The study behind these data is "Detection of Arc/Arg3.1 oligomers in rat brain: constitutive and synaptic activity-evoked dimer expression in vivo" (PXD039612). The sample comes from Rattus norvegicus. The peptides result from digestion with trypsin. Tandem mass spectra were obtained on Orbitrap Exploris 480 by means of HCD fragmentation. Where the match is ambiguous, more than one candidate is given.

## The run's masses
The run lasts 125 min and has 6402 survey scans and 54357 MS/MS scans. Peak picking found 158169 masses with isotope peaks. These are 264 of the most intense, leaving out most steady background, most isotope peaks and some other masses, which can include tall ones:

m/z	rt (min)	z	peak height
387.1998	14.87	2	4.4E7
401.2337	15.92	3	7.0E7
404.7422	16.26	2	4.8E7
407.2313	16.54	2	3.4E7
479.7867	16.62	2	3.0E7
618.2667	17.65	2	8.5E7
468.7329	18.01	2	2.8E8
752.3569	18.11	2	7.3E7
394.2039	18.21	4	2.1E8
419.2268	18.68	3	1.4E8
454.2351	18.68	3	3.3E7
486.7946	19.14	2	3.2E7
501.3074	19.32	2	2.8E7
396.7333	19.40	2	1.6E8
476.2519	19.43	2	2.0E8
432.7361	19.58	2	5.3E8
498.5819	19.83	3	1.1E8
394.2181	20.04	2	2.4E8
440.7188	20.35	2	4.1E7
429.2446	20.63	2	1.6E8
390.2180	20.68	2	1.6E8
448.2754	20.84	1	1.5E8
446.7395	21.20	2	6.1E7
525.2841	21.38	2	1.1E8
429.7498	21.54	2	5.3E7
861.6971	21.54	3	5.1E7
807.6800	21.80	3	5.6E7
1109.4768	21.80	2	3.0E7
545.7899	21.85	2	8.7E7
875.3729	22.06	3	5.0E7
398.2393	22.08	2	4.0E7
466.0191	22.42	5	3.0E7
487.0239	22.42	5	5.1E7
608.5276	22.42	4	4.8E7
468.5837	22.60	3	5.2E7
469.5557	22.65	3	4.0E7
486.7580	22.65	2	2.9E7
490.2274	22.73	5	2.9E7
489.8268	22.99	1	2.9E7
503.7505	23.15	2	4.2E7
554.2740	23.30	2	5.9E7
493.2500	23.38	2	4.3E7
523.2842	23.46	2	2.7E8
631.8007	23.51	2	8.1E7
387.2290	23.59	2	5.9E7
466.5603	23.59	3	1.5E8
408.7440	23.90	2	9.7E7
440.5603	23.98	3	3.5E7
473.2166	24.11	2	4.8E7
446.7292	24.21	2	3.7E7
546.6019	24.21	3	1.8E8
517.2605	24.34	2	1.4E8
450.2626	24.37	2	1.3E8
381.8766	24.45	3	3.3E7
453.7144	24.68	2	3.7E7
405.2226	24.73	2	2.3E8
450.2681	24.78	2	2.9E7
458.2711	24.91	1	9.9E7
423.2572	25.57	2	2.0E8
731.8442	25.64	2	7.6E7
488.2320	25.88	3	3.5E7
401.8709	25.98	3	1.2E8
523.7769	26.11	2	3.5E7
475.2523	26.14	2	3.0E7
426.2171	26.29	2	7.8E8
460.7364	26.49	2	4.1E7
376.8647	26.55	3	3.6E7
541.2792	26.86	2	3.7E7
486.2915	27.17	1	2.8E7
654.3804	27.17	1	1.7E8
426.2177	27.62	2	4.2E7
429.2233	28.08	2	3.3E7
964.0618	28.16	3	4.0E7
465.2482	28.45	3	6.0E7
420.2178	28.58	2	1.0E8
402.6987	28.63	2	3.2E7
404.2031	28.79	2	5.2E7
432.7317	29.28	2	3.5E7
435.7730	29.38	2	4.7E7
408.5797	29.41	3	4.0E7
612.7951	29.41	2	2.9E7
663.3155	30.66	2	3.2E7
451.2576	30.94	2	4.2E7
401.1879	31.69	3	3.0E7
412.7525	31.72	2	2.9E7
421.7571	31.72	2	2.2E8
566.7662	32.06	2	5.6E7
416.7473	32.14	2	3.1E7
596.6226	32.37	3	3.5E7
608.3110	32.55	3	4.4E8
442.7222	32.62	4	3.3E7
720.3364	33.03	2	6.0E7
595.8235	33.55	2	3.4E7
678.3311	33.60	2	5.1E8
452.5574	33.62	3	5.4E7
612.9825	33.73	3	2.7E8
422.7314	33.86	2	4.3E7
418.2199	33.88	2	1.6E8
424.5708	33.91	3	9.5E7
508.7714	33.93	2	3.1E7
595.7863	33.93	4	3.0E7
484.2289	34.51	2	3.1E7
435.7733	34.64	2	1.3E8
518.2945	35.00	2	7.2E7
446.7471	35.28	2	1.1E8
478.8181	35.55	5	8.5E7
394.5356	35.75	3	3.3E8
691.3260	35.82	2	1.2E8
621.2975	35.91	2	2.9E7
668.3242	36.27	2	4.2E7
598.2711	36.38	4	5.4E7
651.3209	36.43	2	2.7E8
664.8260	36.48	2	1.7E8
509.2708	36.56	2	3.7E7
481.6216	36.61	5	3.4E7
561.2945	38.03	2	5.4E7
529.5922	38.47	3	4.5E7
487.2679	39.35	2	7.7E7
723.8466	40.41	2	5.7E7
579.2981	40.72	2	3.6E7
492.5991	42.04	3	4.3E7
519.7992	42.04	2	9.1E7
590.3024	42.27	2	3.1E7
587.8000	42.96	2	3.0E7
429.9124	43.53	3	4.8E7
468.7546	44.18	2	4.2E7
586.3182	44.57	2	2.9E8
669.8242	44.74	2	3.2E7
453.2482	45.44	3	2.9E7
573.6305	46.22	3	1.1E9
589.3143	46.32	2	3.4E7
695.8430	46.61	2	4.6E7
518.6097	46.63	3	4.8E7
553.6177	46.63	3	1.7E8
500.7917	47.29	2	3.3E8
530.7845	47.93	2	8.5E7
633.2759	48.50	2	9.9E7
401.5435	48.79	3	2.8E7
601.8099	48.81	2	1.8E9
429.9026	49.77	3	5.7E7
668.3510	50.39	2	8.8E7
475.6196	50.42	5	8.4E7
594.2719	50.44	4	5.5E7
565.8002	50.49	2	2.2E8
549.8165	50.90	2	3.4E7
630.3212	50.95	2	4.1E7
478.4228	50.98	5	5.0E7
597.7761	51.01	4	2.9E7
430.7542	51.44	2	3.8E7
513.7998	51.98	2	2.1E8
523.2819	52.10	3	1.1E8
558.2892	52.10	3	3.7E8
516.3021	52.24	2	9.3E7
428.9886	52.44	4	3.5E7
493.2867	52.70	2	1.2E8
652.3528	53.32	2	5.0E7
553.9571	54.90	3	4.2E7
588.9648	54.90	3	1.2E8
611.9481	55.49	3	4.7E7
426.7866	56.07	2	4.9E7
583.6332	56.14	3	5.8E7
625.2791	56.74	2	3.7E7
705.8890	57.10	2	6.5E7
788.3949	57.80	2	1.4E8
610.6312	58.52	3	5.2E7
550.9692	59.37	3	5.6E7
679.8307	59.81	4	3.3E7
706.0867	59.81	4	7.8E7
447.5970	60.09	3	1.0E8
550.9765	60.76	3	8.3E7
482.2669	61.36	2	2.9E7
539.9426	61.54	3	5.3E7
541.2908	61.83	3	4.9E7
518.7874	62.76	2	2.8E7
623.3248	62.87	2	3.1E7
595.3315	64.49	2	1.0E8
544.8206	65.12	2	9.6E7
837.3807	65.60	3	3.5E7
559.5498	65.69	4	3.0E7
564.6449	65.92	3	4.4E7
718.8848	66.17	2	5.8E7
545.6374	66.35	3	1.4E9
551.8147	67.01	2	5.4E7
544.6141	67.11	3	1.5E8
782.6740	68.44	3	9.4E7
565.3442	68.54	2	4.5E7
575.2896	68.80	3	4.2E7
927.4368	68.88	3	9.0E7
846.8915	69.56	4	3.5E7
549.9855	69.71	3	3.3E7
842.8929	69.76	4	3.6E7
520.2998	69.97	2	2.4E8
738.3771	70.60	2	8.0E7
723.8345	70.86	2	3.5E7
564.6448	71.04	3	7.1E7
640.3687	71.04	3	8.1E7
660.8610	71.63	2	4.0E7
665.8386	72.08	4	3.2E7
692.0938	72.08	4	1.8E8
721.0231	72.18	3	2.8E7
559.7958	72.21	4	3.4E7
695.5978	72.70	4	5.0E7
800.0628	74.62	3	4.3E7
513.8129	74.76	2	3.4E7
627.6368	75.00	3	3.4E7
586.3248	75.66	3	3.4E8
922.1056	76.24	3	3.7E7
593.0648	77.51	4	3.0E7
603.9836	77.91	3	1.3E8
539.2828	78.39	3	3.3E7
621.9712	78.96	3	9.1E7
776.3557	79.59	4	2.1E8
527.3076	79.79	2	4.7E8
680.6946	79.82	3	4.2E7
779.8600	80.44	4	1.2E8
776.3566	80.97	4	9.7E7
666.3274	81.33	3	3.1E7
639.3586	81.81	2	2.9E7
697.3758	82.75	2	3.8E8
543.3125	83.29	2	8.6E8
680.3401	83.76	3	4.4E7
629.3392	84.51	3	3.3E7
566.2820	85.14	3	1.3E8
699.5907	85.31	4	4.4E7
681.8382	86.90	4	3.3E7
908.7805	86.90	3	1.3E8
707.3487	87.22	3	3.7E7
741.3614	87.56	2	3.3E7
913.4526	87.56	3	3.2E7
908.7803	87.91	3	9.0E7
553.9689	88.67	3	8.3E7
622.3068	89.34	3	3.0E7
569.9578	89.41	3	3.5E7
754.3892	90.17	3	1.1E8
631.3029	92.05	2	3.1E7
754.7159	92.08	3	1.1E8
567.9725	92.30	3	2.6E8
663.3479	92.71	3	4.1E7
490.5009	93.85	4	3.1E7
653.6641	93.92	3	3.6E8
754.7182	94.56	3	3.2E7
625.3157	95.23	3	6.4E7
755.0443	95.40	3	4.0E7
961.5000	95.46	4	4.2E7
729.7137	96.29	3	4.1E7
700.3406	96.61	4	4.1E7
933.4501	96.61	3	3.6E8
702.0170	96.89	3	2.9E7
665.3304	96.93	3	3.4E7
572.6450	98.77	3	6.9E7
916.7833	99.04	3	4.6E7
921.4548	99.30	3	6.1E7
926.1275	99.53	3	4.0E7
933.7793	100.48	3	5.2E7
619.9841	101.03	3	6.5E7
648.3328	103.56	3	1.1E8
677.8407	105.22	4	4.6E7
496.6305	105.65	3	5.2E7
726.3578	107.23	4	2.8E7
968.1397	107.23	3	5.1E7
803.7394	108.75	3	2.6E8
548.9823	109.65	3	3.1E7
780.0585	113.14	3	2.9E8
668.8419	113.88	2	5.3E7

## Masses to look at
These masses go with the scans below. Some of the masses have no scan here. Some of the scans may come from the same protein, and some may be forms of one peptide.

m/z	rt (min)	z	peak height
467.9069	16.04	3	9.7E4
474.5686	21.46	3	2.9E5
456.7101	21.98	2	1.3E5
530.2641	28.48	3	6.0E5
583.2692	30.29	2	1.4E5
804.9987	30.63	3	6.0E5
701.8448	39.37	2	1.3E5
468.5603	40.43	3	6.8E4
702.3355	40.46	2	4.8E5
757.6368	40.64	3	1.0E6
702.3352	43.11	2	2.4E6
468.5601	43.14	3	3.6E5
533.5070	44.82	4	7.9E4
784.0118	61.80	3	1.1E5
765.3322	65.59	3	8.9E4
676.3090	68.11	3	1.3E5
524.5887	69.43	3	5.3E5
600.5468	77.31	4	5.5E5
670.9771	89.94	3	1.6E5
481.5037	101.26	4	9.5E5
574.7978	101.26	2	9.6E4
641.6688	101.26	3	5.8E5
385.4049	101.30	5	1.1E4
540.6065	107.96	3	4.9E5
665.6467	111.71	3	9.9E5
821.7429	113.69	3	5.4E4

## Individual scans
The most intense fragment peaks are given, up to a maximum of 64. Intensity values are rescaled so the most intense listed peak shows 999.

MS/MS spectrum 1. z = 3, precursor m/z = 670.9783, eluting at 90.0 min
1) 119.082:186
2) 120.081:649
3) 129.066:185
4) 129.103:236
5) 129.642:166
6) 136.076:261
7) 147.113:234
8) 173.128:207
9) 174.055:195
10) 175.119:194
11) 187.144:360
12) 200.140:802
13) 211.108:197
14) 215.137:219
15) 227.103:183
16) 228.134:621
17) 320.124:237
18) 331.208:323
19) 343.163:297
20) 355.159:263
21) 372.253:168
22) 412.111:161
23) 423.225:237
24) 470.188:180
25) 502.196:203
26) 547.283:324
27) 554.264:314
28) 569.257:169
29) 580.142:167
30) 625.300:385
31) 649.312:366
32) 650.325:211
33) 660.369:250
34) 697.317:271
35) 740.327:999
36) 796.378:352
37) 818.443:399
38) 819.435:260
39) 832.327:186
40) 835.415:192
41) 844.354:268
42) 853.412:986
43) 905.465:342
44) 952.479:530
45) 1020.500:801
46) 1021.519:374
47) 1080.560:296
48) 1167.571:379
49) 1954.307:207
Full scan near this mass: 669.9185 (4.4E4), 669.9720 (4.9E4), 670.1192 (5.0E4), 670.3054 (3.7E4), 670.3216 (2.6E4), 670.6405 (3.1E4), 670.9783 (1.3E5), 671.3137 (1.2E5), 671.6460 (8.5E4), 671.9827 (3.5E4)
First choice: NLDPEQM(ox)SQVLDAMFEK (0.99)
Source protein: cAMP-dependent protein kinase type II-beta regulatory subunit (Prkar2b, P12369)
Annotation: 147.113: y1 | 423.225: y3 | 554.264: y4 | 625.300: y5 | 740.327: y6 | 853.412: y7 | 952.479: y8 | 1167.571: y10 | 228.134: b2 | 343.163: b3 | 569.257: b5 | 697.317: b6 | 844.354: b7 | 129.103: y1-H2O | 835.415: y7-H2O | 211.108: b2-NH3 | 200.140: a2 | 227.103: int. PE | 355.159: int. PEQ | 470.188: int. DPEQ | 502.196: int. PEQM(ox) | 120.081: imm F

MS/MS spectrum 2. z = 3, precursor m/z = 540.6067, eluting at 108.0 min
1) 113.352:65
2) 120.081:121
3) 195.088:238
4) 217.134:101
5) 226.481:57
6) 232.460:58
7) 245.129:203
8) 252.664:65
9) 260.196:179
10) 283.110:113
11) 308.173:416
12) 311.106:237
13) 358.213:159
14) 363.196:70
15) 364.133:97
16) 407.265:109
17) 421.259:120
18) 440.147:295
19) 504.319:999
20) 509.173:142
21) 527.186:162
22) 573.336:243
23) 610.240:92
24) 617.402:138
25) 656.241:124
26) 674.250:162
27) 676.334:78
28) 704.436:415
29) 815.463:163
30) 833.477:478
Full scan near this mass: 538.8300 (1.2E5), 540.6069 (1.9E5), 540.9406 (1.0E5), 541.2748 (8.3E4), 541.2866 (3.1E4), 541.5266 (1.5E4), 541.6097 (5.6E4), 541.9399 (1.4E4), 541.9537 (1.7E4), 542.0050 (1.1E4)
First choice: M(ox)YESFIESLPFLK (0.99)
Source protein: cAMP-dependent protein kinase type II-beta regulatory subunit (Prkar2b, P12369)
Annotation: 260.196: y2 | 407.265: y3 | 504.319: y4 | 252.664: y4^2 | 617.402: y5 | 704.436: y6 | 833.477: y7 | 311.106: b2 | 440.147: b3 | 527.186: b4 | 674.250: b5 | 815.463: y7-H2O | 509.173: b4-H2O | 656.241: b5-H2O | 283.110: a2 | 217.134: int. PF-CO | 245.129: int. PF | 358.213: int. LPF | 120.081: imm F

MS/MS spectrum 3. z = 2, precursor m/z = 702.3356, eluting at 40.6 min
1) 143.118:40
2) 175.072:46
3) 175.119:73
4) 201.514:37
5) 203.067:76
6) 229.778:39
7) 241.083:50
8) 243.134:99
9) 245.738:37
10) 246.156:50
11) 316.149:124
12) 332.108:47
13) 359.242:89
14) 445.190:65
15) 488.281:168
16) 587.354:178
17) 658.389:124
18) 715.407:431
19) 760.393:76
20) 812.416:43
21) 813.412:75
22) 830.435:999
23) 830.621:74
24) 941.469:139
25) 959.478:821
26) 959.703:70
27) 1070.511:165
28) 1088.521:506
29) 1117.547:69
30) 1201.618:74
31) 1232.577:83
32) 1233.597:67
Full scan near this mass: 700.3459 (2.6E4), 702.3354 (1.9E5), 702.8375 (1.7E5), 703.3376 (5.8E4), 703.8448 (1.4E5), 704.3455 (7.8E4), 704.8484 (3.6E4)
First choice: SDIEEN(deam)GAVEIAR (0.99)
Source protein: cAMP-dependent protein kinase type II-beta regulatory subunit (Prkar2b, P12369)
Annotation: 175.119: y1 | 246.156: y2 | 359.242: y3 | 488.281: y4 | 587.354: y5 | 658.389: y6 | 715.407: y7 | 830.435: y8 | 959.478: y9 | 1088.521: y10 | 1201.618: y11 | 203.067: b2 | 316.149: b3 | 445.190: b4 | 812.416: y8-H2O | 813.412: y8-NH3 | 941.469: y9-H2O | 1070.511: y10-H2O | 175.072: a2 | 243.134: int. IE

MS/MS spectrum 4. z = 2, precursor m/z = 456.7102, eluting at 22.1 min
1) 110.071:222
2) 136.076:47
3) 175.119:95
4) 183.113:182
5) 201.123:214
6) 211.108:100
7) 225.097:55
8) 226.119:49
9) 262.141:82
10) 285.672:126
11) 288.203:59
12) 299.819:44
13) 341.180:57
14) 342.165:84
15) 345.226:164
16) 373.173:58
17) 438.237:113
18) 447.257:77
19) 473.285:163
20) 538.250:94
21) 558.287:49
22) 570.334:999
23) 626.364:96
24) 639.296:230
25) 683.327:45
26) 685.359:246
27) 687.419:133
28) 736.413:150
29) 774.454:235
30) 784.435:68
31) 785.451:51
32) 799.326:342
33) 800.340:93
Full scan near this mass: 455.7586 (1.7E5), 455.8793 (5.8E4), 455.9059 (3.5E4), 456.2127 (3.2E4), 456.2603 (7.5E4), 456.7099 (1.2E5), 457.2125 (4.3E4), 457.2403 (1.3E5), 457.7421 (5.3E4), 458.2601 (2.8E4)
First choice: IC(cam)TFEDK (0.95)
Source protein: RCG25289 (Epm2aip1, A6I3J2)
Annotation: 262.141: y2 | 538.250: y4 | 639.296: y5 | 799.326: y6 | 373.173: y3-H2O

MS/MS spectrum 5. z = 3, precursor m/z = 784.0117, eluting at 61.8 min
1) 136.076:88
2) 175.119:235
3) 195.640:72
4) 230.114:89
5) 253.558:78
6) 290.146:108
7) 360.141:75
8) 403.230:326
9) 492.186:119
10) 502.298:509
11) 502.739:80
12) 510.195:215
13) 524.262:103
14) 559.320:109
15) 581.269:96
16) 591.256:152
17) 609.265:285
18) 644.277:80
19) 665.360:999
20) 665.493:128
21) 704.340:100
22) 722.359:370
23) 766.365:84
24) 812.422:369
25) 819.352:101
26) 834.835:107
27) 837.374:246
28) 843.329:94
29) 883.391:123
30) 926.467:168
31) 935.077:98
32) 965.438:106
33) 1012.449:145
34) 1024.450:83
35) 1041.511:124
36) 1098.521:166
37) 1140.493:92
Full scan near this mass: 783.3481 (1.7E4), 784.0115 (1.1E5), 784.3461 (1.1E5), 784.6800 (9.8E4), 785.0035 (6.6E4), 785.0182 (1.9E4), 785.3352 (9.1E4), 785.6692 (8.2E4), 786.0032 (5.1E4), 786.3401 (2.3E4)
First choice: (cam)-EGEHVIDQGDDGDNFYVIDR (0.60); or EGEH(cam)VIDQGDDGDNFYVIDR (0.10); or none of these (0.30)
Same sequence; the site is what is uncertain.
Source protein: cAMP-dependent protein kinase type II-beta regulatory subunit (Prkar2b, P12369), if the peptide is right
Annotation for the leading candidate: 175.119: y1 | 290.146: y2 | 403.230: y3 | 502.298: y4 | 665.360: y5 | 812.422: y6 | 926.467: y7 | 1041.511: y8 | 1098.521: y9 | 510.195: b4 | 609.265: b5 | 722.359: b6 | 837.374: b7 | 965.438: b8 | 843.329: b15^2 | 492.186: b4-H2O | 591.256: b5-H2O | 704.340: b6-H2O | 819.352: b7-H2O | 834.835: b15-NH3^2 | 581.269: a5 | 136.076: imm Y

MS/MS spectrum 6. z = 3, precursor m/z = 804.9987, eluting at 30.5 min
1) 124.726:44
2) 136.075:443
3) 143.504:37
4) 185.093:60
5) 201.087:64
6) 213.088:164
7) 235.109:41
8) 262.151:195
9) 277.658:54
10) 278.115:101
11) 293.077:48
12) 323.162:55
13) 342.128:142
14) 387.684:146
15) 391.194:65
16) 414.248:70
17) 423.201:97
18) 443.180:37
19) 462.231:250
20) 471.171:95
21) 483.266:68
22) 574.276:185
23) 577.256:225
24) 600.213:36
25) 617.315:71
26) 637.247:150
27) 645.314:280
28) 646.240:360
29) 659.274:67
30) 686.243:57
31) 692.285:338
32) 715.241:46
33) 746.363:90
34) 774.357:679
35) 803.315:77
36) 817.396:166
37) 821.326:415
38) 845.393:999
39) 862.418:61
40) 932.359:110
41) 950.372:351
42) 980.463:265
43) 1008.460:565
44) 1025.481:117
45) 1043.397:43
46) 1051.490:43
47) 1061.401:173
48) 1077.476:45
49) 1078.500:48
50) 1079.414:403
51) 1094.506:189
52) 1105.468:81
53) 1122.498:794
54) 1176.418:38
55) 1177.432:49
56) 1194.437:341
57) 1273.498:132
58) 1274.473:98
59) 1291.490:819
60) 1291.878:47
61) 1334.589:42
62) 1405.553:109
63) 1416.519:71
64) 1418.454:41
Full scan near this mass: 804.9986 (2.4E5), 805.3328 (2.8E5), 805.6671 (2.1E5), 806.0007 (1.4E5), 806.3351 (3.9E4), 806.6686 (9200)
First choice: RASVC(cam)AEAYNPDEEEDDAESR (0.99)
Source protein: cAMP-dependent protein kinase type II-beta regulatory subunit (Prkar2b, P12369)
Annotation: 262.151: y2 | 391.194: y3 | 462.231: y4 | 577.256: y5 | 692.285: y6 | 821.326: y7 | 950.372: y8 | 1079.414: y9 | 1194.437: y10 | 1291.490: y11 | 414.248: b4 | 574.276: b5 | 645.314: b6 | 323.162: b6^2 | 774.357: b7 | 387.684: b7^2 | 845.393: b8 | 423.201: b8^2 | 1008.460: b9 | 1122.498: b10 | 1334.589: b12 | 803.315: y7-H2O | 932.359: y8-H2O | 1061.401: y9-H2O | 1176.418: y10-H2O | 1274.473: y11-NH3 | 637.247: y11-H2O^2 | 1105.468: b10-NH3 | 659.274: b12-NH3^2 | 617.315: a6 | 746.363: a7 | 817.396: a8 | 980.463: a9 | 1094.506: a10 | 185.093: int. PD-CO | 201.087: int. AE | 213.088: int. PD | 235.109: int. AY | 278.115: int. YN | 342.128: int. PDE | 471.171: int. PDEE | 600.213: int. PDEEE | 715.241: int. PDEEED | 136.075: imm Y

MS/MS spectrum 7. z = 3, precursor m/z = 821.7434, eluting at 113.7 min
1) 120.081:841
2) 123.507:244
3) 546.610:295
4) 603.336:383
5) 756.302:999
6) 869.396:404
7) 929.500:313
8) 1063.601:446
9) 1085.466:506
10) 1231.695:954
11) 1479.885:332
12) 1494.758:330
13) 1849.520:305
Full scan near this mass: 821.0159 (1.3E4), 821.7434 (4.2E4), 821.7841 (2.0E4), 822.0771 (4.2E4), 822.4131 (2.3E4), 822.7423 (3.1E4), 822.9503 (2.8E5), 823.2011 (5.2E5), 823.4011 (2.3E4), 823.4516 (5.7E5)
First choice: HM(ox)EEVNLTDFPAFSIIVDELK (0.90)
Source protein: RCG25289 (Epm2aip1, A6I3J2)
Annotation: 603.336: y5 | 1063.601: y9 | 1231.695: y11 | 756.302: b6 | 869.396: b7 | 1085.466: b9 | 120.081: imm F

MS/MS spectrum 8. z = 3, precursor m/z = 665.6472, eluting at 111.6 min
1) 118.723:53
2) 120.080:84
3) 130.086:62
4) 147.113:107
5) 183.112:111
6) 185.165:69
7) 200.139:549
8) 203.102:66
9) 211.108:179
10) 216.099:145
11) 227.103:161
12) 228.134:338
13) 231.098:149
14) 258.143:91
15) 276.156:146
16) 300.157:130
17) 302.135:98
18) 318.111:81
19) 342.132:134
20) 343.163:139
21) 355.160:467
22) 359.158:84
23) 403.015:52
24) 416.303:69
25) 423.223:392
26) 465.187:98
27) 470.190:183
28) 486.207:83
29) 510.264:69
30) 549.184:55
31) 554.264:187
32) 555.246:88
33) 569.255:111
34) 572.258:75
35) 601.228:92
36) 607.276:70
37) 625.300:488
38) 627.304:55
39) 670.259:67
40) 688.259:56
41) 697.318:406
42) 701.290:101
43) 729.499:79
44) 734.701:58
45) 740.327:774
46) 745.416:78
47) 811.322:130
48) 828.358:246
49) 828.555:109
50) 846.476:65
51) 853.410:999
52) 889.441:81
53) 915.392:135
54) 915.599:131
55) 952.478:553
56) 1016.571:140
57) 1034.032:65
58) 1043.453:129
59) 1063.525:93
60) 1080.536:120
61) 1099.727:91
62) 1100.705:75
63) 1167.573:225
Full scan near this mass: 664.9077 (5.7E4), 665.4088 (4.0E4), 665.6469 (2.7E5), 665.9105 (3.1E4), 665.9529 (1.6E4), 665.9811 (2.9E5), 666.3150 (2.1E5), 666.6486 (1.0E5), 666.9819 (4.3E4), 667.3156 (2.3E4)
Against scan 1, the neutral mass is about 15.99 Da lighter. Shared peaks include scan 1's y1, y3, y4, y5, y6, y7, y8 and y10. Moved by the same mass: scan 1's b7 to 828.358.
First choice: NLDPEQMSQVLDAMFEK (0.99)
Source protein: cAMP-dependent protein kinase type II-beta regulatory subunit (Prkar2b, P12369)
Annotation: 147.113: y1 | 276.156: y2 | 423.223: y3 | 554.264: y4 | 625.300: y5 | 740.327: y6 | 853.410: y7 | 952.478: y8 | 1080.536: y9 | 1167.573: y10 | 228.134: b2 | 343.163: b3 | 569.255: b5 | 697.318: b6 | 828.358: b7 | 915.392: b8 | 1043.453: b9 | 130.086: y1-NH3 | 258.143: y2-H2O | 1063.525: y9-NH3 | 211.108: b2-NH3 | 811.322: b7-NH3 | 200.139: a2 | 216.099: int. SQ | 227.103: int. PE | 300.157: int. LDA | 318.111: int. DAM | 342.132: int. DPE | 355.160: int. PEQ | 470.190: int. DPEQ | 701.290: int. PEQMSQ | 120.080: imm F

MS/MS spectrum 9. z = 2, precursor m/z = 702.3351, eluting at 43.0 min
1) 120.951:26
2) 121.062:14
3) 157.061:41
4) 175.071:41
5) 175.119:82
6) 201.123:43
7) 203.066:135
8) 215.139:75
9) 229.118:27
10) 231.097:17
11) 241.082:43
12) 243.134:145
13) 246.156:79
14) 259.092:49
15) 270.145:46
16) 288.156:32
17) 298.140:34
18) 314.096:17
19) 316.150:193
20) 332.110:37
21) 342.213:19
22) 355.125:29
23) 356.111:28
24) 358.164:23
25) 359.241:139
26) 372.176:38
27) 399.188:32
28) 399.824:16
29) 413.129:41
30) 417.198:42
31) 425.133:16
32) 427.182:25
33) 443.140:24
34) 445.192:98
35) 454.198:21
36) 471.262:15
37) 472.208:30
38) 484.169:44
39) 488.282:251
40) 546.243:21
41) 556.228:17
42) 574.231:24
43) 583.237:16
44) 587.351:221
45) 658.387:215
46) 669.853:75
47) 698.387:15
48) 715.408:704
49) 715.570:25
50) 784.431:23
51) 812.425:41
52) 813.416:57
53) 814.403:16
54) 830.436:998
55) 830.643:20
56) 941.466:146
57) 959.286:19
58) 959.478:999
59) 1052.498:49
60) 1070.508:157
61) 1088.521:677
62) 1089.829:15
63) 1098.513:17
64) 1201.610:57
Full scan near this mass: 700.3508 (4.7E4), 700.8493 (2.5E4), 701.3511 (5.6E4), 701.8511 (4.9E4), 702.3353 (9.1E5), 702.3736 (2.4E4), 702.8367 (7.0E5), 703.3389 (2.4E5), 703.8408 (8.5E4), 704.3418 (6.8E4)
The same precursor as scan 3, but 2 min later. Recurring here: that scan's y4, y5, y6, y7, y8, y9, y10 and y11.
First choice: SDIEEN(deam)GAVEIAR (0.99)
Source protein: cAMP-dependent protein kinase type II-beta regulatory subunit (Prkar2b, P12369)
Annotation: 175.119: y1 | 246.156: y2 | 359.241: y3 | 488.282: y4 | 587.351: y5 | 658.387: y6 | 715.408: y7 | 830.436: y8 | 959.478: y9 | 1088.521: y10 | 1201.610: y11 | 203.066: b2 | 316.150: b3 | 445.192: b4 | 574.231: b5 | 342.213: y3-NH3 | 698.387: y7-NH3 | 812.425: y8-H2O | 813.416: y8-NH3 | 941.466: y9-H2O | 1070.508: y10-H2O | 298.140: b3-H2O | 427.182: b4-H2O | 556.228: b5-H2O | 175.071: a2 | 288.156: a3 | 417.198: a4 | 546.243: a5 | 201.123: int. DI-CO | 215.139: int. IE-CO | 229.118: int. DI | 231.097: int. EE-CO | 241.082: int. EE-H2O | 243.134: int. IE | 259.092: int. EE | 358.164: int. DIE | 372.176: int. IEE

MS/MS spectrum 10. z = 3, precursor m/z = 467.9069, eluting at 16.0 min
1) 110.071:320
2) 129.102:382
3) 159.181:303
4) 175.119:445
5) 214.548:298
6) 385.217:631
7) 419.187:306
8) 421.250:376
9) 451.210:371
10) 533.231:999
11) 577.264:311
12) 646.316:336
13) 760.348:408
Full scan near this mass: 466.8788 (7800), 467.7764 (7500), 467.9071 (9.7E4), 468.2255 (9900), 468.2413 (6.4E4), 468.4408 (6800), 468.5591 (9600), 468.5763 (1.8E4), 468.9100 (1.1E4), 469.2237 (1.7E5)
First choice: RLDKENLNEDR (0.99)
Source protein: UPF3B, regulator of nonsense mediated mRNA decay (Upf3b, A0A0U1RRP3)
Annotation: 175.119: y1 | 419.187: y3 | 533.231: y4 | 646.316: y5 | 760.348: y6 | 385.217: b3

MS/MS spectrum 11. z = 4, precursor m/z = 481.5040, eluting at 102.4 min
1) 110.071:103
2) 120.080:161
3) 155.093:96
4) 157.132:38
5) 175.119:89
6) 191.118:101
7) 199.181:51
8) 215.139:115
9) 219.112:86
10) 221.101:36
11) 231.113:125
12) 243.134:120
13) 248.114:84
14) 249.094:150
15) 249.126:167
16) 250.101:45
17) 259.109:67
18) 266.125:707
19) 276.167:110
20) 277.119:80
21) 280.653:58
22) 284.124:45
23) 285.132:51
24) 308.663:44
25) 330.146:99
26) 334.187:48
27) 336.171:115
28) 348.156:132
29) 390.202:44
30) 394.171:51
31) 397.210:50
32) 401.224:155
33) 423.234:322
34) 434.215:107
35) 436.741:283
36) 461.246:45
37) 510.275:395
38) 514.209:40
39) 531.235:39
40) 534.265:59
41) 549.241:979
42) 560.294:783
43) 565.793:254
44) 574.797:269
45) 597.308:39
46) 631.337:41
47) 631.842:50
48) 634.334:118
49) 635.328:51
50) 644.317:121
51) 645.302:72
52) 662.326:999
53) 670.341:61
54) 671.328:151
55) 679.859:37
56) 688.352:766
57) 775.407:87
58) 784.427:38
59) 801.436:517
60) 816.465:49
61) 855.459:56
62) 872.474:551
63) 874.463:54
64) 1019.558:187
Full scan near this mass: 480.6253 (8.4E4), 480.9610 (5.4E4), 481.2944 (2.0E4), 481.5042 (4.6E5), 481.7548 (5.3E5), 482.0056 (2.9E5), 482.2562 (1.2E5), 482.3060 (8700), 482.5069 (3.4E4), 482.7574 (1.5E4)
First choice: HQPADLLEFALQHFTR (0.99)
Source protein: cAMP-dependent protein kinase type II-beta regulatory subunit (Prkar2b, P12369)
Annotation: 175.119: y1 | 276.167: y2 | 423.234: y3 | 560.294: y4 | 280.653: y4^2 | 688.352: y5 | 801.436: y6 | 401.224: y6^2 | 872.474: y7 | 436.741: y7^2 | 510.275: y8^2 | 574.797: y9^2 | 631.337: y10^2 | 266.125: b2 | 434.215: b4 | 549.241: b5 | 662.326: b6 | 775.407: b7 | 670.341: y5-H2O | 671.328: y5-NH3 | 336.171: y5-NH3^2 | 565.793: y9-H2O^2 | 248.114: b2-H2O | 531.235: b5-H2O | 644.317: b6-H2O | 645.302: b6-NH3 | 634.334: a6 | 191.118: int. FA-CO | 215.139: int. LE-CO | 219.112: int. FA | 231.113: int. FT-H2O | 243.134: int. LE | 249.126: int. FT | 259.109: int. EF-H2O | 277.119: int. EF | 284.124: int. PAD | 285.132: int. HF | 330.146: int. EFA-H2O | 348.156: int. EFA | 390.202: int. LEF | 397.210: int. PADL | 110.071: imm H | 120.080: imm F | 631.842: y10^2+i

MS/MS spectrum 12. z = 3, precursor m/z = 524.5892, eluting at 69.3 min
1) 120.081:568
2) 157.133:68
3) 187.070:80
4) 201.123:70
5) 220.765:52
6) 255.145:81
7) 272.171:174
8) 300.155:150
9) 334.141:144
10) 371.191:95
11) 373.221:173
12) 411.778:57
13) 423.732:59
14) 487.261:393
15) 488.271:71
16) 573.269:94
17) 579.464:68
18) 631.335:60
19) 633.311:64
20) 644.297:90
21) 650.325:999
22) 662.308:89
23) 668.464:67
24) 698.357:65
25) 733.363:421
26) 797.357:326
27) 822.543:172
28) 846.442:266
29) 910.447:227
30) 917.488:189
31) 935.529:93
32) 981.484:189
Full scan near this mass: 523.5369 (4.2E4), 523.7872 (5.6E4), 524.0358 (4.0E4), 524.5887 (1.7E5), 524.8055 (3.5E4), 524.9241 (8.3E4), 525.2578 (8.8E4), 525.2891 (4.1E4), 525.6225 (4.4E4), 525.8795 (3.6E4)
First choice: GSFGELALM(ox)YNTPR (0.99)
Source protein: cAMP-dependent protein kinase type II-beta regulatory subunit (Prkar2b, P12369) (or a close relative)
Annotation: 272.171: y2 | 373.221: y3 | 487.261: y4 | 650.325: y5 | 797.357: y6 | 910.447: y7 | 981.484: y8 | 662.308: b7 | 255.145: y2-NH3 | 633.311: y5-NH3 | 733.363: y6-CH4SO | 846.442: y7-CH4SO | 917.488: y8-CH4SO | 573.269: b6-H2O | 644.297: b7-H2O | 187.070: int. GE | 300.155: int. GEL | 334.141: int. FGE | 371.191: int. GELA | 120.081: imm F

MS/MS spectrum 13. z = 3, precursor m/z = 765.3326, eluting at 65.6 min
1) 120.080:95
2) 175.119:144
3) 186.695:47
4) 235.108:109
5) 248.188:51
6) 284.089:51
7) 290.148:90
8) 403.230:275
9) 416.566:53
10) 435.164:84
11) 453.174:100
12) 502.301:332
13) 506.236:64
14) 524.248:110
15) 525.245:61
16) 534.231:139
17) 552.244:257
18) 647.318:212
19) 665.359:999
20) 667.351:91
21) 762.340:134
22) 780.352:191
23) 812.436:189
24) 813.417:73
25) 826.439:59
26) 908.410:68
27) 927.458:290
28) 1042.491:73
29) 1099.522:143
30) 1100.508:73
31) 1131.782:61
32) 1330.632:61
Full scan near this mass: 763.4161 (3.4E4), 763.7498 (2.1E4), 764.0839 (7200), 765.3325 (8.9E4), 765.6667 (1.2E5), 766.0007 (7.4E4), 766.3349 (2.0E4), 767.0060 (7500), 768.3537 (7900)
First choice: EGEHVIDQGDDGDN(deam)FYVIDR (0.95)
Source protein: cAMP-dependent protein kinase type II-beta regulatory subunit (Prkar2b, P12369)
Annotation: 175.119: y1 | 290.148: y2 | 403.230: y3 | 502.301: y4 | 665.359: y5 | 812.436: y6 | 927.458: y7 | 1042.491: y8 | 1099.522: y9 | 453.174: b4 | 552.244: b5 | 780.352: b7 | 908.410: b8 | 435.164: b4-H2O | 534.231: b5-H2O | 647.318: b6-H2O | 762.340: b7-H2O | 524.248: a5 | 120.080: imm F

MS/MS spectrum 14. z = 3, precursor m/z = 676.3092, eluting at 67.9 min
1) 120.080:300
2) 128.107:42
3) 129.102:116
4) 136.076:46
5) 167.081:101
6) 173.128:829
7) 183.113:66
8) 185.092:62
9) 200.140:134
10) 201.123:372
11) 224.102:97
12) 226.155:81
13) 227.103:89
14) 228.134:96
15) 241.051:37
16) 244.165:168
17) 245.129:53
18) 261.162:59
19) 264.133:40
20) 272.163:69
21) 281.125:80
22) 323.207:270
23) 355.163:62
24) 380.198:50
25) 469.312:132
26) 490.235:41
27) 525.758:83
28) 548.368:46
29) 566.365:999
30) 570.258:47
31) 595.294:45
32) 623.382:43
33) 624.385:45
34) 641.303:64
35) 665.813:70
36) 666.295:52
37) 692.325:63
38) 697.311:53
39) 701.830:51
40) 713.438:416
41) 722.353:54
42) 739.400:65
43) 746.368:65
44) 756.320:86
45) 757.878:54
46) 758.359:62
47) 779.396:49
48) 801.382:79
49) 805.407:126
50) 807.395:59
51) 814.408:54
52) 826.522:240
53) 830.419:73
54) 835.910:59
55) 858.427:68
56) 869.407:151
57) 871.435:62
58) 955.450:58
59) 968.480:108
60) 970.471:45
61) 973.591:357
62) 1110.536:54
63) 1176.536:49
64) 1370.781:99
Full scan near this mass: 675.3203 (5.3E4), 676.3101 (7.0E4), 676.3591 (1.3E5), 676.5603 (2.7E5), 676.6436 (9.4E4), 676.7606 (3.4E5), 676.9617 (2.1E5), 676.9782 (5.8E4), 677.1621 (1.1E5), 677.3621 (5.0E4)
Relative to scan 1, this peptide measures about 15.99 Da heavier. Shared peaks include that scan's b2 and b6. Moved by the same mass: that scan's y4 to 570.258, y5 to 641.303, y6 to 756.320, y7 to 869.407, y8 to 968.480.
First choice: NLDPEQM(ox)SQVLDAM(ox)FEK (0.90)
Source protein: cAMP-dependent protein kinase type II-beta regulatory subunit (Prkar2b, P12369)
Annotation: 570.258: y4 | 641.303: y5 | 756.320: y6 | 869.407: y7 | 968.480: y8 | 665.813: y11^2 | 228.134: b2 | 697.311: b6 | 129.102: y1-H2O | 692.325: y6-CH4SO | 805.407: y7-CH4SO | 200.140: a2 | 120.080: imm F

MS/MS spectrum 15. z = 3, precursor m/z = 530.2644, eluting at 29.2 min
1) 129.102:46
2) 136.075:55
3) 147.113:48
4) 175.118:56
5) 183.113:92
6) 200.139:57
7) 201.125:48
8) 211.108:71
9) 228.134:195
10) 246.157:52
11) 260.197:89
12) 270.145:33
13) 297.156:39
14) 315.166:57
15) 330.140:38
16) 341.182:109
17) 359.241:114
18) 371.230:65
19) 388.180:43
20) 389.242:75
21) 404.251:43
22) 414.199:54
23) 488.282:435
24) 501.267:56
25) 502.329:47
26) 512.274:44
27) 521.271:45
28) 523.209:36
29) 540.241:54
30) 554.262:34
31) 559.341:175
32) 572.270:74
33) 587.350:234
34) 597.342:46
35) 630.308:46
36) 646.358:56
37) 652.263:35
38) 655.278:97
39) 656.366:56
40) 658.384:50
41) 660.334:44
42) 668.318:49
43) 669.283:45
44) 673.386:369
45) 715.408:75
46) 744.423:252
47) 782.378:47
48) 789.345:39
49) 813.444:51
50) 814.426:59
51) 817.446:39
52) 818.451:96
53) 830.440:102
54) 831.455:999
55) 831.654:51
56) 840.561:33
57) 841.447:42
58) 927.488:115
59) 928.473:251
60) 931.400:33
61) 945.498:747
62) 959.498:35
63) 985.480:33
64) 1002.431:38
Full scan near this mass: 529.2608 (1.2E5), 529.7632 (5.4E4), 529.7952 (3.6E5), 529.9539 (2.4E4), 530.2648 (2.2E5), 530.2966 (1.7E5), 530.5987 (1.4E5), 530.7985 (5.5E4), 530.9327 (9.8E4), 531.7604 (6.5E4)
Compared with scan 3, this peptide measures about 185.11 Da heavier. The peaks in common include that scan's y1, y2, y3, y4, y5, y6, y7 and y8. Shifted by that mass: scan 3's b2 to 388.180 (b4 here), b3 to 501.267 (b5 here), b4 to 630.308 (b6 here).
First choice: GKSDIEEN(deam)GAVEIAR (0.99)
Source protein: cAMP-dependent protein kinase type II-beta regulatory subunit (Prkar2b, P12369)
Annotation: 175.118: y1 | 246.157: y2 | 359.241: y3 | 488.282: y4 | 587.350: y5 | 658.384: y6 | 715.408: y7 | 830.440: y8 | 388.180: b4 | 501.267: b5 | 630.308: b6 | 931.400: b9 | 1002.431: b10 | 228.134: int. GAV

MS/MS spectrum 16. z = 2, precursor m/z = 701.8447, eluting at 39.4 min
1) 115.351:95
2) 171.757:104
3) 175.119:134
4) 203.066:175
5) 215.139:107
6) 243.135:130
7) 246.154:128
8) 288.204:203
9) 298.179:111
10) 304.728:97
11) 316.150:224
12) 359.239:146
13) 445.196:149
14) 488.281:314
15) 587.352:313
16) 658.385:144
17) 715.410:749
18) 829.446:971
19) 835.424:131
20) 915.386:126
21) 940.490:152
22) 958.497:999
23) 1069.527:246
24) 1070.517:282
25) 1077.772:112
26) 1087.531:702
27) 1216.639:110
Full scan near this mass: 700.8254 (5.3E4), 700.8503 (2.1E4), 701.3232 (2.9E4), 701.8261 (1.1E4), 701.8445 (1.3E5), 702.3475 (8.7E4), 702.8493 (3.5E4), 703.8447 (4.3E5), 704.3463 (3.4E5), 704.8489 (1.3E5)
Against scan 9, this peptide measures about 0.98 Da lighter. Recurring here: scan 9's b4, y1, y2, y3, y4, y5, y6 and y7. Moved by the same mass: that scan's y8 to 829.446, y9 to 958.497, y10 to 1087.531.
First choice: SDIEENGAVEIAR (0.99)
Source protein: cAMP-dependent protein kinase type II-beta regulatory subunit (Prkar2b, P12369)
Annotation: 175.119: y1 | 246.154: y2 | 359.239: y3 | 488.281: y4 | 587.352: y5 | 658.385: y6 | 715.410: y7 | 829.446: y8 | 958.497: y9 | 1087.531: y10 | 203.066: b2 | 316.150: b3 | 445.196: b4 | 940.490: y9-H2O | 1069.527: y10-H2O | 1070.517: y10-NH3 | 215.139: int. IE-CO | 243.135: int. IE

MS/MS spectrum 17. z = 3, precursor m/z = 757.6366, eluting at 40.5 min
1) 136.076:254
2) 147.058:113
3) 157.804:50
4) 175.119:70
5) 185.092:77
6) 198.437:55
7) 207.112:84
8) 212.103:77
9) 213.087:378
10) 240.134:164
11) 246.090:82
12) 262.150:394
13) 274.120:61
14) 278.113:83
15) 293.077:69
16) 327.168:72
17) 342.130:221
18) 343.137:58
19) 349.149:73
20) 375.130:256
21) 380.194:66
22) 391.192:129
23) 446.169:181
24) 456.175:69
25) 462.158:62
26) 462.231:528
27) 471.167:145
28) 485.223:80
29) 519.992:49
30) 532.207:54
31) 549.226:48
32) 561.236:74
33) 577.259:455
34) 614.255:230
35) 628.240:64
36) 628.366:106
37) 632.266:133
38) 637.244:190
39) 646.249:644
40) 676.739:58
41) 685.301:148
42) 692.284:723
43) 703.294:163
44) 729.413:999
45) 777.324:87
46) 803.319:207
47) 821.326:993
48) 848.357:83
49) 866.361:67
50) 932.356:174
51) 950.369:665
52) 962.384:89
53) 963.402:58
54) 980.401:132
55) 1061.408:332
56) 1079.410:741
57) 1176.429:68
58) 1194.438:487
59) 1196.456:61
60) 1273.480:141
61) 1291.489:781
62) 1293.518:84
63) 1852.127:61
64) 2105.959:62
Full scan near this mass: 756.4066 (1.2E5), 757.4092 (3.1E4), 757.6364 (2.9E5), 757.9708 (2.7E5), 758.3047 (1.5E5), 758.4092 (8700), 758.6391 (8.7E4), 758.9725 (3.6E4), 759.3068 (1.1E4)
Against scan 6, this peptide measures about 142.09 Da lighter. Shared peaks include scan 6's y4, y5, y6, y7, y8, y9, y10 and y11. Shifted by that mass: scan 6's b7 to 632.266 (b6 here).
First choice: ASVC(cam)AE(me)AYNPDEEEDDAESR (0.85); or none of these (0.15)
Source protein: cAMP-dependent protein kinase type II-beta regulatory subunit (Prkar2b, P12369)
Annotation: 175.119: y1 | 262.150: y2 | 391.192: y3 | 462.231: y4 | 577.259: y5 | 692.284: y6 | 821.326: y7 | 950.369: y8 | 1079.410: y9 | 1194.438: y10 | 1291.489: y11 | 646.249: y11^2 | 632.266: b6 | 803.319: y7-H2O | 932.356: y8-H2O | 1061.408: y9-H2O | 1176.429: y10-H2O | 1273.480: y11-H2O | 637.244: y11-H2O^2 | 240.134: b3-H2O | 614.255: b6-H2O | 685.301: b7-H2O | 848.357: b8-H2O | 185.092: int. PD-CO | 212.103: int. NP | 213.087: int. PD | 278.113: int. YN | 342.130: int. PDE | 349.149: int. AYN | 375.130: int. C(cam)AE(me) | 446.169: int. C(cam)AE(me)A | 456.175: int. NPDE | 136.076: imm Y

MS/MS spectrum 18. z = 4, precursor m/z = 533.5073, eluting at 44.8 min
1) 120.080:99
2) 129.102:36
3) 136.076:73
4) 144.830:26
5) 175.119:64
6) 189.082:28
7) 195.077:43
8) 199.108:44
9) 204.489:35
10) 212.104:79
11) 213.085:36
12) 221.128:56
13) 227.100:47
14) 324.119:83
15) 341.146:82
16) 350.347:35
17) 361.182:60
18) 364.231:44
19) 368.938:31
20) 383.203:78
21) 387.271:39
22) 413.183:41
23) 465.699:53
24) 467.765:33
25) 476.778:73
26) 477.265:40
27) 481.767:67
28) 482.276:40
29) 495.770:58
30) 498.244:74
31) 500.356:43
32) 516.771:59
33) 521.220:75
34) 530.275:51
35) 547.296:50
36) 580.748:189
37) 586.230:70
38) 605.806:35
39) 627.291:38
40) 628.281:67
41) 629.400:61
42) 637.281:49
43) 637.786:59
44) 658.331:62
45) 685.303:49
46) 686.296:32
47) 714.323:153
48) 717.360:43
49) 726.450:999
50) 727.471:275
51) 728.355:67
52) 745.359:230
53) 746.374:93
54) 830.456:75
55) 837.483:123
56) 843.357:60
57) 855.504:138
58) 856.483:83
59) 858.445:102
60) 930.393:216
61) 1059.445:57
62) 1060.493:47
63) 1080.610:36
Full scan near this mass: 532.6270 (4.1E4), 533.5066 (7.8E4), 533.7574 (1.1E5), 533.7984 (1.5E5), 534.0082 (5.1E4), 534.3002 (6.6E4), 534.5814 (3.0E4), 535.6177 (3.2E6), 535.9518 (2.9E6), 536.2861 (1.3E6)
First choice: RPEFQSLLTESESEHGER (0.99)
Source protein: RCG25289 (Epm2aip1, A6I3J2)
Annotation: 175.119: y1 | 361.182: y3 | 498.244: y4 | 627.291: y5 | 714.323: y6 | 843.357: y7 | 930.393: y8 | 465.699: y8^2 | 1059.445: y9 | 580.748: y10^2 | 637.281: y11^2 | 383.203: b3 | 530.275: b4 | 658.331: b5 | 745.359: b6 | 858.445: b7 | 413.183: y7-H2O^2 | 521.220: y9-H2O^2 | 628.281: y11-H2O^2 | 685.303: y12-NH3^2 | 477.265: b8-H2O^2 | 830.456: a7 | 120.080: imm F | 637.786: y11^2+i
Probably co-isolated: NPEPELLVR (2+), giving 212.104: b2 | 341.146: b3 | 387.271: y3 | 500.356: y4 | 629.400: y5 | 726.450: y6

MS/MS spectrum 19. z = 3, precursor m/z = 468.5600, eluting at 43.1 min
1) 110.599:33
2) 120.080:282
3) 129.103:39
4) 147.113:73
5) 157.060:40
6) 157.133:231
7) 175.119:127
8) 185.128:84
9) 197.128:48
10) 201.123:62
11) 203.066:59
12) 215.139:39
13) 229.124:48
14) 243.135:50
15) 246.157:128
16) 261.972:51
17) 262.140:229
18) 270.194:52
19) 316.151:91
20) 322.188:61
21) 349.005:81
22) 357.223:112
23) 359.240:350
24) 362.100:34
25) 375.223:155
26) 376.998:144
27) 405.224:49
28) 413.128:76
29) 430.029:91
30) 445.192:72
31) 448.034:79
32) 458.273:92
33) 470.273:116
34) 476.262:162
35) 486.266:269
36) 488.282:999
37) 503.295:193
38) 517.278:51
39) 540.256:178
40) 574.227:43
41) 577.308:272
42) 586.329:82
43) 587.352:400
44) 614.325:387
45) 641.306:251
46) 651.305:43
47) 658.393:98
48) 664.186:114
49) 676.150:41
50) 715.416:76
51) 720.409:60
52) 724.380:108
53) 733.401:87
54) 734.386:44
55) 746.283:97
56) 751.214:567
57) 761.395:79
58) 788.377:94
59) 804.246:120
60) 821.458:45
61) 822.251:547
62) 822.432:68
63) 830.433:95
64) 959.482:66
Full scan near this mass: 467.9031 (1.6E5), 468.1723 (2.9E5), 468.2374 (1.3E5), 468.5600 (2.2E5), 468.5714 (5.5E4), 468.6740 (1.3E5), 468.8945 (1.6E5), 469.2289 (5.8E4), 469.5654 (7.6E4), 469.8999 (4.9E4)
Same neutral mass as scan 3, at another charge, but 2 min later. The peaks in common include scan 3's y2, y3, y4, y5, y6, y7, y8 and y9.
First choice: SDIEEN(deam)GAVEIAR (0.98)
Source protein: cAMP-dependent protein kinase type II-beta regulatory subunit (Prkar2b, P12369)
Annotation: 175.119: y1 | 246.157: y2 | 359.240: y3 | 488.282: y4 | 587.352: y5 | 658.393: y6 | 715.416: y7 | 830.433: y8 | 959.482: y9 | 203.066: b2 | 316.151: b3 | 445.192: b4 | 574.227: b5 | 746.283: b7 | 470.273: y4-H2O

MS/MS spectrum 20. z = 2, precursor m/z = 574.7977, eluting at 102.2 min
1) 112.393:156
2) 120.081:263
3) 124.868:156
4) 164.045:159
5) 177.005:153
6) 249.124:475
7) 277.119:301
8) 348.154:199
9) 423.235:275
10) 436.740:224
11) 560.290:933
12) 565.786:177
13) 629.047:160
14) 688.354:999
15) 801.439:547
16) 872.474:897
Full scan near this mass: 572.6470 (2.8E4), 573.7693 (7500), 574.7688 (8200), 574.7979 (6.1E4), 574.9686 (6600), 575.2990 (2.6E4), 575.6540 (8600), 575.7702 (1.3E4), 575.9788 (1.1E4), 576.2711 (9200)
Against scan 11, the neutral mass is about 774.41 Da lighter. The two peak together, so the shorter may have broken off the longer in the ion source. Recurring here: scan 11's y3, y4, y5, y6, y7 and y7^2.
First choice: EFALQHFTR (0.99)
Source protein: cAMP-dependent protein kinase type II-beta regulatory subunit (Prkar2b, P12369)
Annotation: 423.235: y3 | 560.290: y4 | 688.354: y5 | 801.439: y6 | 872.474: y7 | 436.740: y7^2 | 277.119: b2 | 348.154: b3 | 249.124: a2 | 565.786: parent-H2O^2 | 120.081: imm F

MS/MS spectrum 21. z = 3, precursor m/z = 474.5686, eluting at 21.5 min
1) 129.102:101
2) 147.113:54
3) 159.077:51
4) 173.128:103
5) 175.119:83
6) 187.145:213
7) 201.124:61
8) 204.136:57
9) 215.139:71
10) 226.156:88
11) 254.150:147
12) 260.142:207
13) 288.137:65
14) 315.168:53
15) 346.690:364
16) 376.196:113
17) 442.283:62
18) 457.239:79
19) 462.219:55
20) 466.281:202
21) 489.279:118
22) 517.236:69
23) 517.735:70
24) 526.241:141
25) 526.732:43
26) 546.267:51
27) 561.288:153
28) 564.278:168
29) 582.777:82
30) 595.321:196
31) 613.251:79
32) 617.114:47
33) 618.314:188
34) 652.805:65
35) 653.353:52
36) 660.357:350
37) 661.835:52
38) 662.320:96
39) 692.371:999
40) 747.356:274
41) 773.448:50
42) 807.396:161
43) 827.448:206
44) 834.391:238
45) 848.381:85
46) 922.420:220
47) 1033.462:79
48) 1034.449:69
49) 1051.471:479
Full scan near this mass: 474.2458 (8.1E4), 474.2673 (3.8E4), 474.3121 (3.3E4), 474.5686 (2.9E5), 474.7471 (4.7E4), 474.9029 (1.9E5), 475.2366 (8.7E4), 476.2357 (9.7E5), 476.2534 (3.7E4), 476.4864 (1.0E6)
First choice: VGTIEDDPEYRK (0.99)
Source protein: UPF3B, regulator of nonsense mediated mRNA decay (Upf3b, A0A0U1RRP3)
Annotation: 147.113: y1 | 466.281: y3 | 595.321: y4 | 692.371: y5 | 346.690: y5^2 | 807.396: y6 | 922.420: y7 | 1051.471: y8 | 526.241: y8^2 | 582.777: y9^2 | 1033.462: y8-H2O | 1034.449: y8-NH3 | 517.236: y8-H2O^2 | 517.735: y8-NH3^2 | 652.805: y11-H2O^2 | 129.102: a2 | 159.077: int. GT | 187.145: int. TI-CO | 215.139: int. TI | 546.267: int. PEYR

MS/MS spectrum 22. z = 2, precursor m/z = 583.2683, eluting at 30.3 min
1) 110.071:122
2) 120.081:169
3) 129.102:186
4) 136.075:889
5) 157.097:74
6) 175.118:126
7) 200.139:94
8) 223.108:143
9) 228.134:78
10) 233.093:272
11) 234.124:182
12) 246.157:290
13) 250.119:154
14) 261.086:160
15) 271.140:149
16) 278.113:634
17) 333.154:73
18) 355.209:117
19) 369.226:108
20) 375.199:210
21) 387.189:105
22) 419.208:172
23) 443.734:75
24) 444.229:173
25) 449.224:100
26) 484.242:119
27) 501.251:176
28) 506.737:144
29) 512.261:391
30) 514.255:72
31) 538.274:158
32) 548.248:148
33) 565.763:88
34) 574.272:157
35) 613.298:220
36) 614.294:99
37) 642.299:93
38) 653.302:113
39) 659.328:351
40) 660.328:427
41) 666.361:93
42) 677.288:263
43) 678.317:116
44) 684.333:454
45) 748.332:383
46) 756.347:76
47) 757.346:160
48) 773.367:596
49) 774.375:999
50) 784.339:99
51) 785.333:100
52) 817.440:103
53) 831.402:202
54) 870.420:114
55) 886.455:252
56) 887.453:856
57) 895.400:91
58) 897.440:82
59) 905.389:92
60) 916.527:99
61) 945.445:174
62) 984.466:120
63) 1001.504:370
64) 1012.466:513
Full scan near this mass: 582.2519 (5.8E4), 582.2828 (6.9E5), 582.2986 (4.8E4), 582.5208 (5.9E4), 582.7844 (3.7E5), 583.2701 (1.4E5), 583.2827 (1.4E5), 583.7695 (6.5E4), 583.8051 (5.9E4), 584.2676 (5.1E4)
First choice: GVNFAEEPM(ox)R (0.90)
Source protein: cAMP-dependent protein kinase type II-beta regulatory subunit (Prkar2b, P12369)
Annotation: 175.118: y1 | 419.208: y3 | 548.248: y4 | 677.288: y5 | 748.332: y6 | 895.400: y7 | 157.097: b2 | 271.140: b3 | 355.209: y3-CH4SO | 613.298: y5-CH4SO | 684.333: y6-CH4SO | 831.402: y7-CH4SO | 945.445: y8-CH4SO | 129.102: a2 | 574.272: parent-H2O^2 | 120.081: imm F
Probably co-isolated: YNLNFHEAR (2+), giving 246.157: y2 | 278.113: b2 | 375.199: y3 | 512.261: y4 | 659.328: y5 | 773.367: y6 | 886.455: y7

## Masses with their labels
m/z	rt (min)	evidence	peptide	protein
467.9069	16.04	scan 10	RLDKENLNEDR	Upf3b
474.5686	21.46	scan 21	VGTIEDDPEYRK	Upf3b
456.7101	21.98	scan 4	IC(cam)TFEDK	Epm2aip1
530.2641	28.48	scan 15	GKSDIEEN(deam)GAVEIAR	Prkar2b
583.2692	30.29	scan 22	GVNFAEEPM(ox)R	Prkar2b
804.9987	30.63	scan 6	RASVC(cam)AEAYNPDEEEDDAESR	Prkar2b
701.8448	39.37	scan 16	SDIEENGAVEIAR	Prkar2b
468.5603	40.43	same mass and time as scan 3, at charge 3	SDIEEN(deam)GAVEIAR	Prkar2b
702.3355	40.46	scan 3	SDIEEN(deam)GAVEIAR	Prkar2b
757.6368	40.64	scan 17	ASVC(cam)AE(me)AYNPDEEEDDAESR	Prkar2b
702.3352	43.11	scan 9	SDIEEN(deam)GAVEIAR	Prkar2b
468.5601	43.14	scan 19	SDIEEN(deam)GAVEIAR	Prkar2b
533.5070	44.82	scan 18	RPEFQSLLTESESEHGER	Epm2aip1
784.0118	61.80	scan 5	(cam)-EGEHVIDQGDDGDNFYVIDR (uncertain)	Prkar2b, if the peptide is right
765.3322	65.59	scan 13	EGEHVIDQGDDGDN(deam)FYVIDR	Prkar2b
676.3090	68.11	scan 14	NLDPEQM(ox)SQVLDAM(ox)FEK	Prkar2b
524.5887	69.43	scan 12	GSFGELALM(ox)YNTPR	Prkar2b (or a close relative)
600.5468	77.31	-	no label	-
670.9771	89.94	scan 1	NLDPEQM(ox)SQVLDAMFEK	Prkar2b
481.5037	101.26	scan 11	HQPADLLEFALQHFTR	Prkar2b
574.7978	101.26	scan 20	EFALQHFTR	Prkar2b
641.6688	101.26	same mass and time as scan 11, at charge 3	HQPADLLEFALQHFTR	Prkar2b
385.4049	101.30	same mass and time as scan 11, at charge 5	HQPADLLEFALQHFTR	Prkar2b
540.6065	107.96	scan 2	M(ox)YESFIESLPFLK	Prkar2b
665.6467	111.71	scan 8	NLDPEQMSQVLDAMFEK	Prkar2b
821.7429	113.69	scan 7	HM(ox)EEVNLTDFPAFSIIVDELK	Epm2aip1

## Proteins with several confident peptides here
- Scans 1, 2, 3, 6, 8, 9, 11, 12, 13, 14, 15, 16, 17, 19, 20 and 22: 11 peptides of cAMP-dependent protein kinase type II-beta regulatory subunit (Prkar2b, P12369). These scans cover residues 23-38, 73-82, 110-130, 155-171, 175-194, 217-230, 264-276 and 327-341 of its 416 residues. 1 of the peptides could also come from a close relative. Scan 5 may belong here too.
- Scans 4, 7 and 18: 3 peptides of RCG25289 (Epm2aip1, A6I3J2). These scans cover residues 316-333, 413-419 and 426-446 of its 640 residues.
- Scans 10 and 21: 2 peptides of UPF3B, regulator of nonsense mediated mRNA decay (Upf3b, A0A0U1RRP3). These scans cover residues 151-162 and 303-313 of its 485 residues.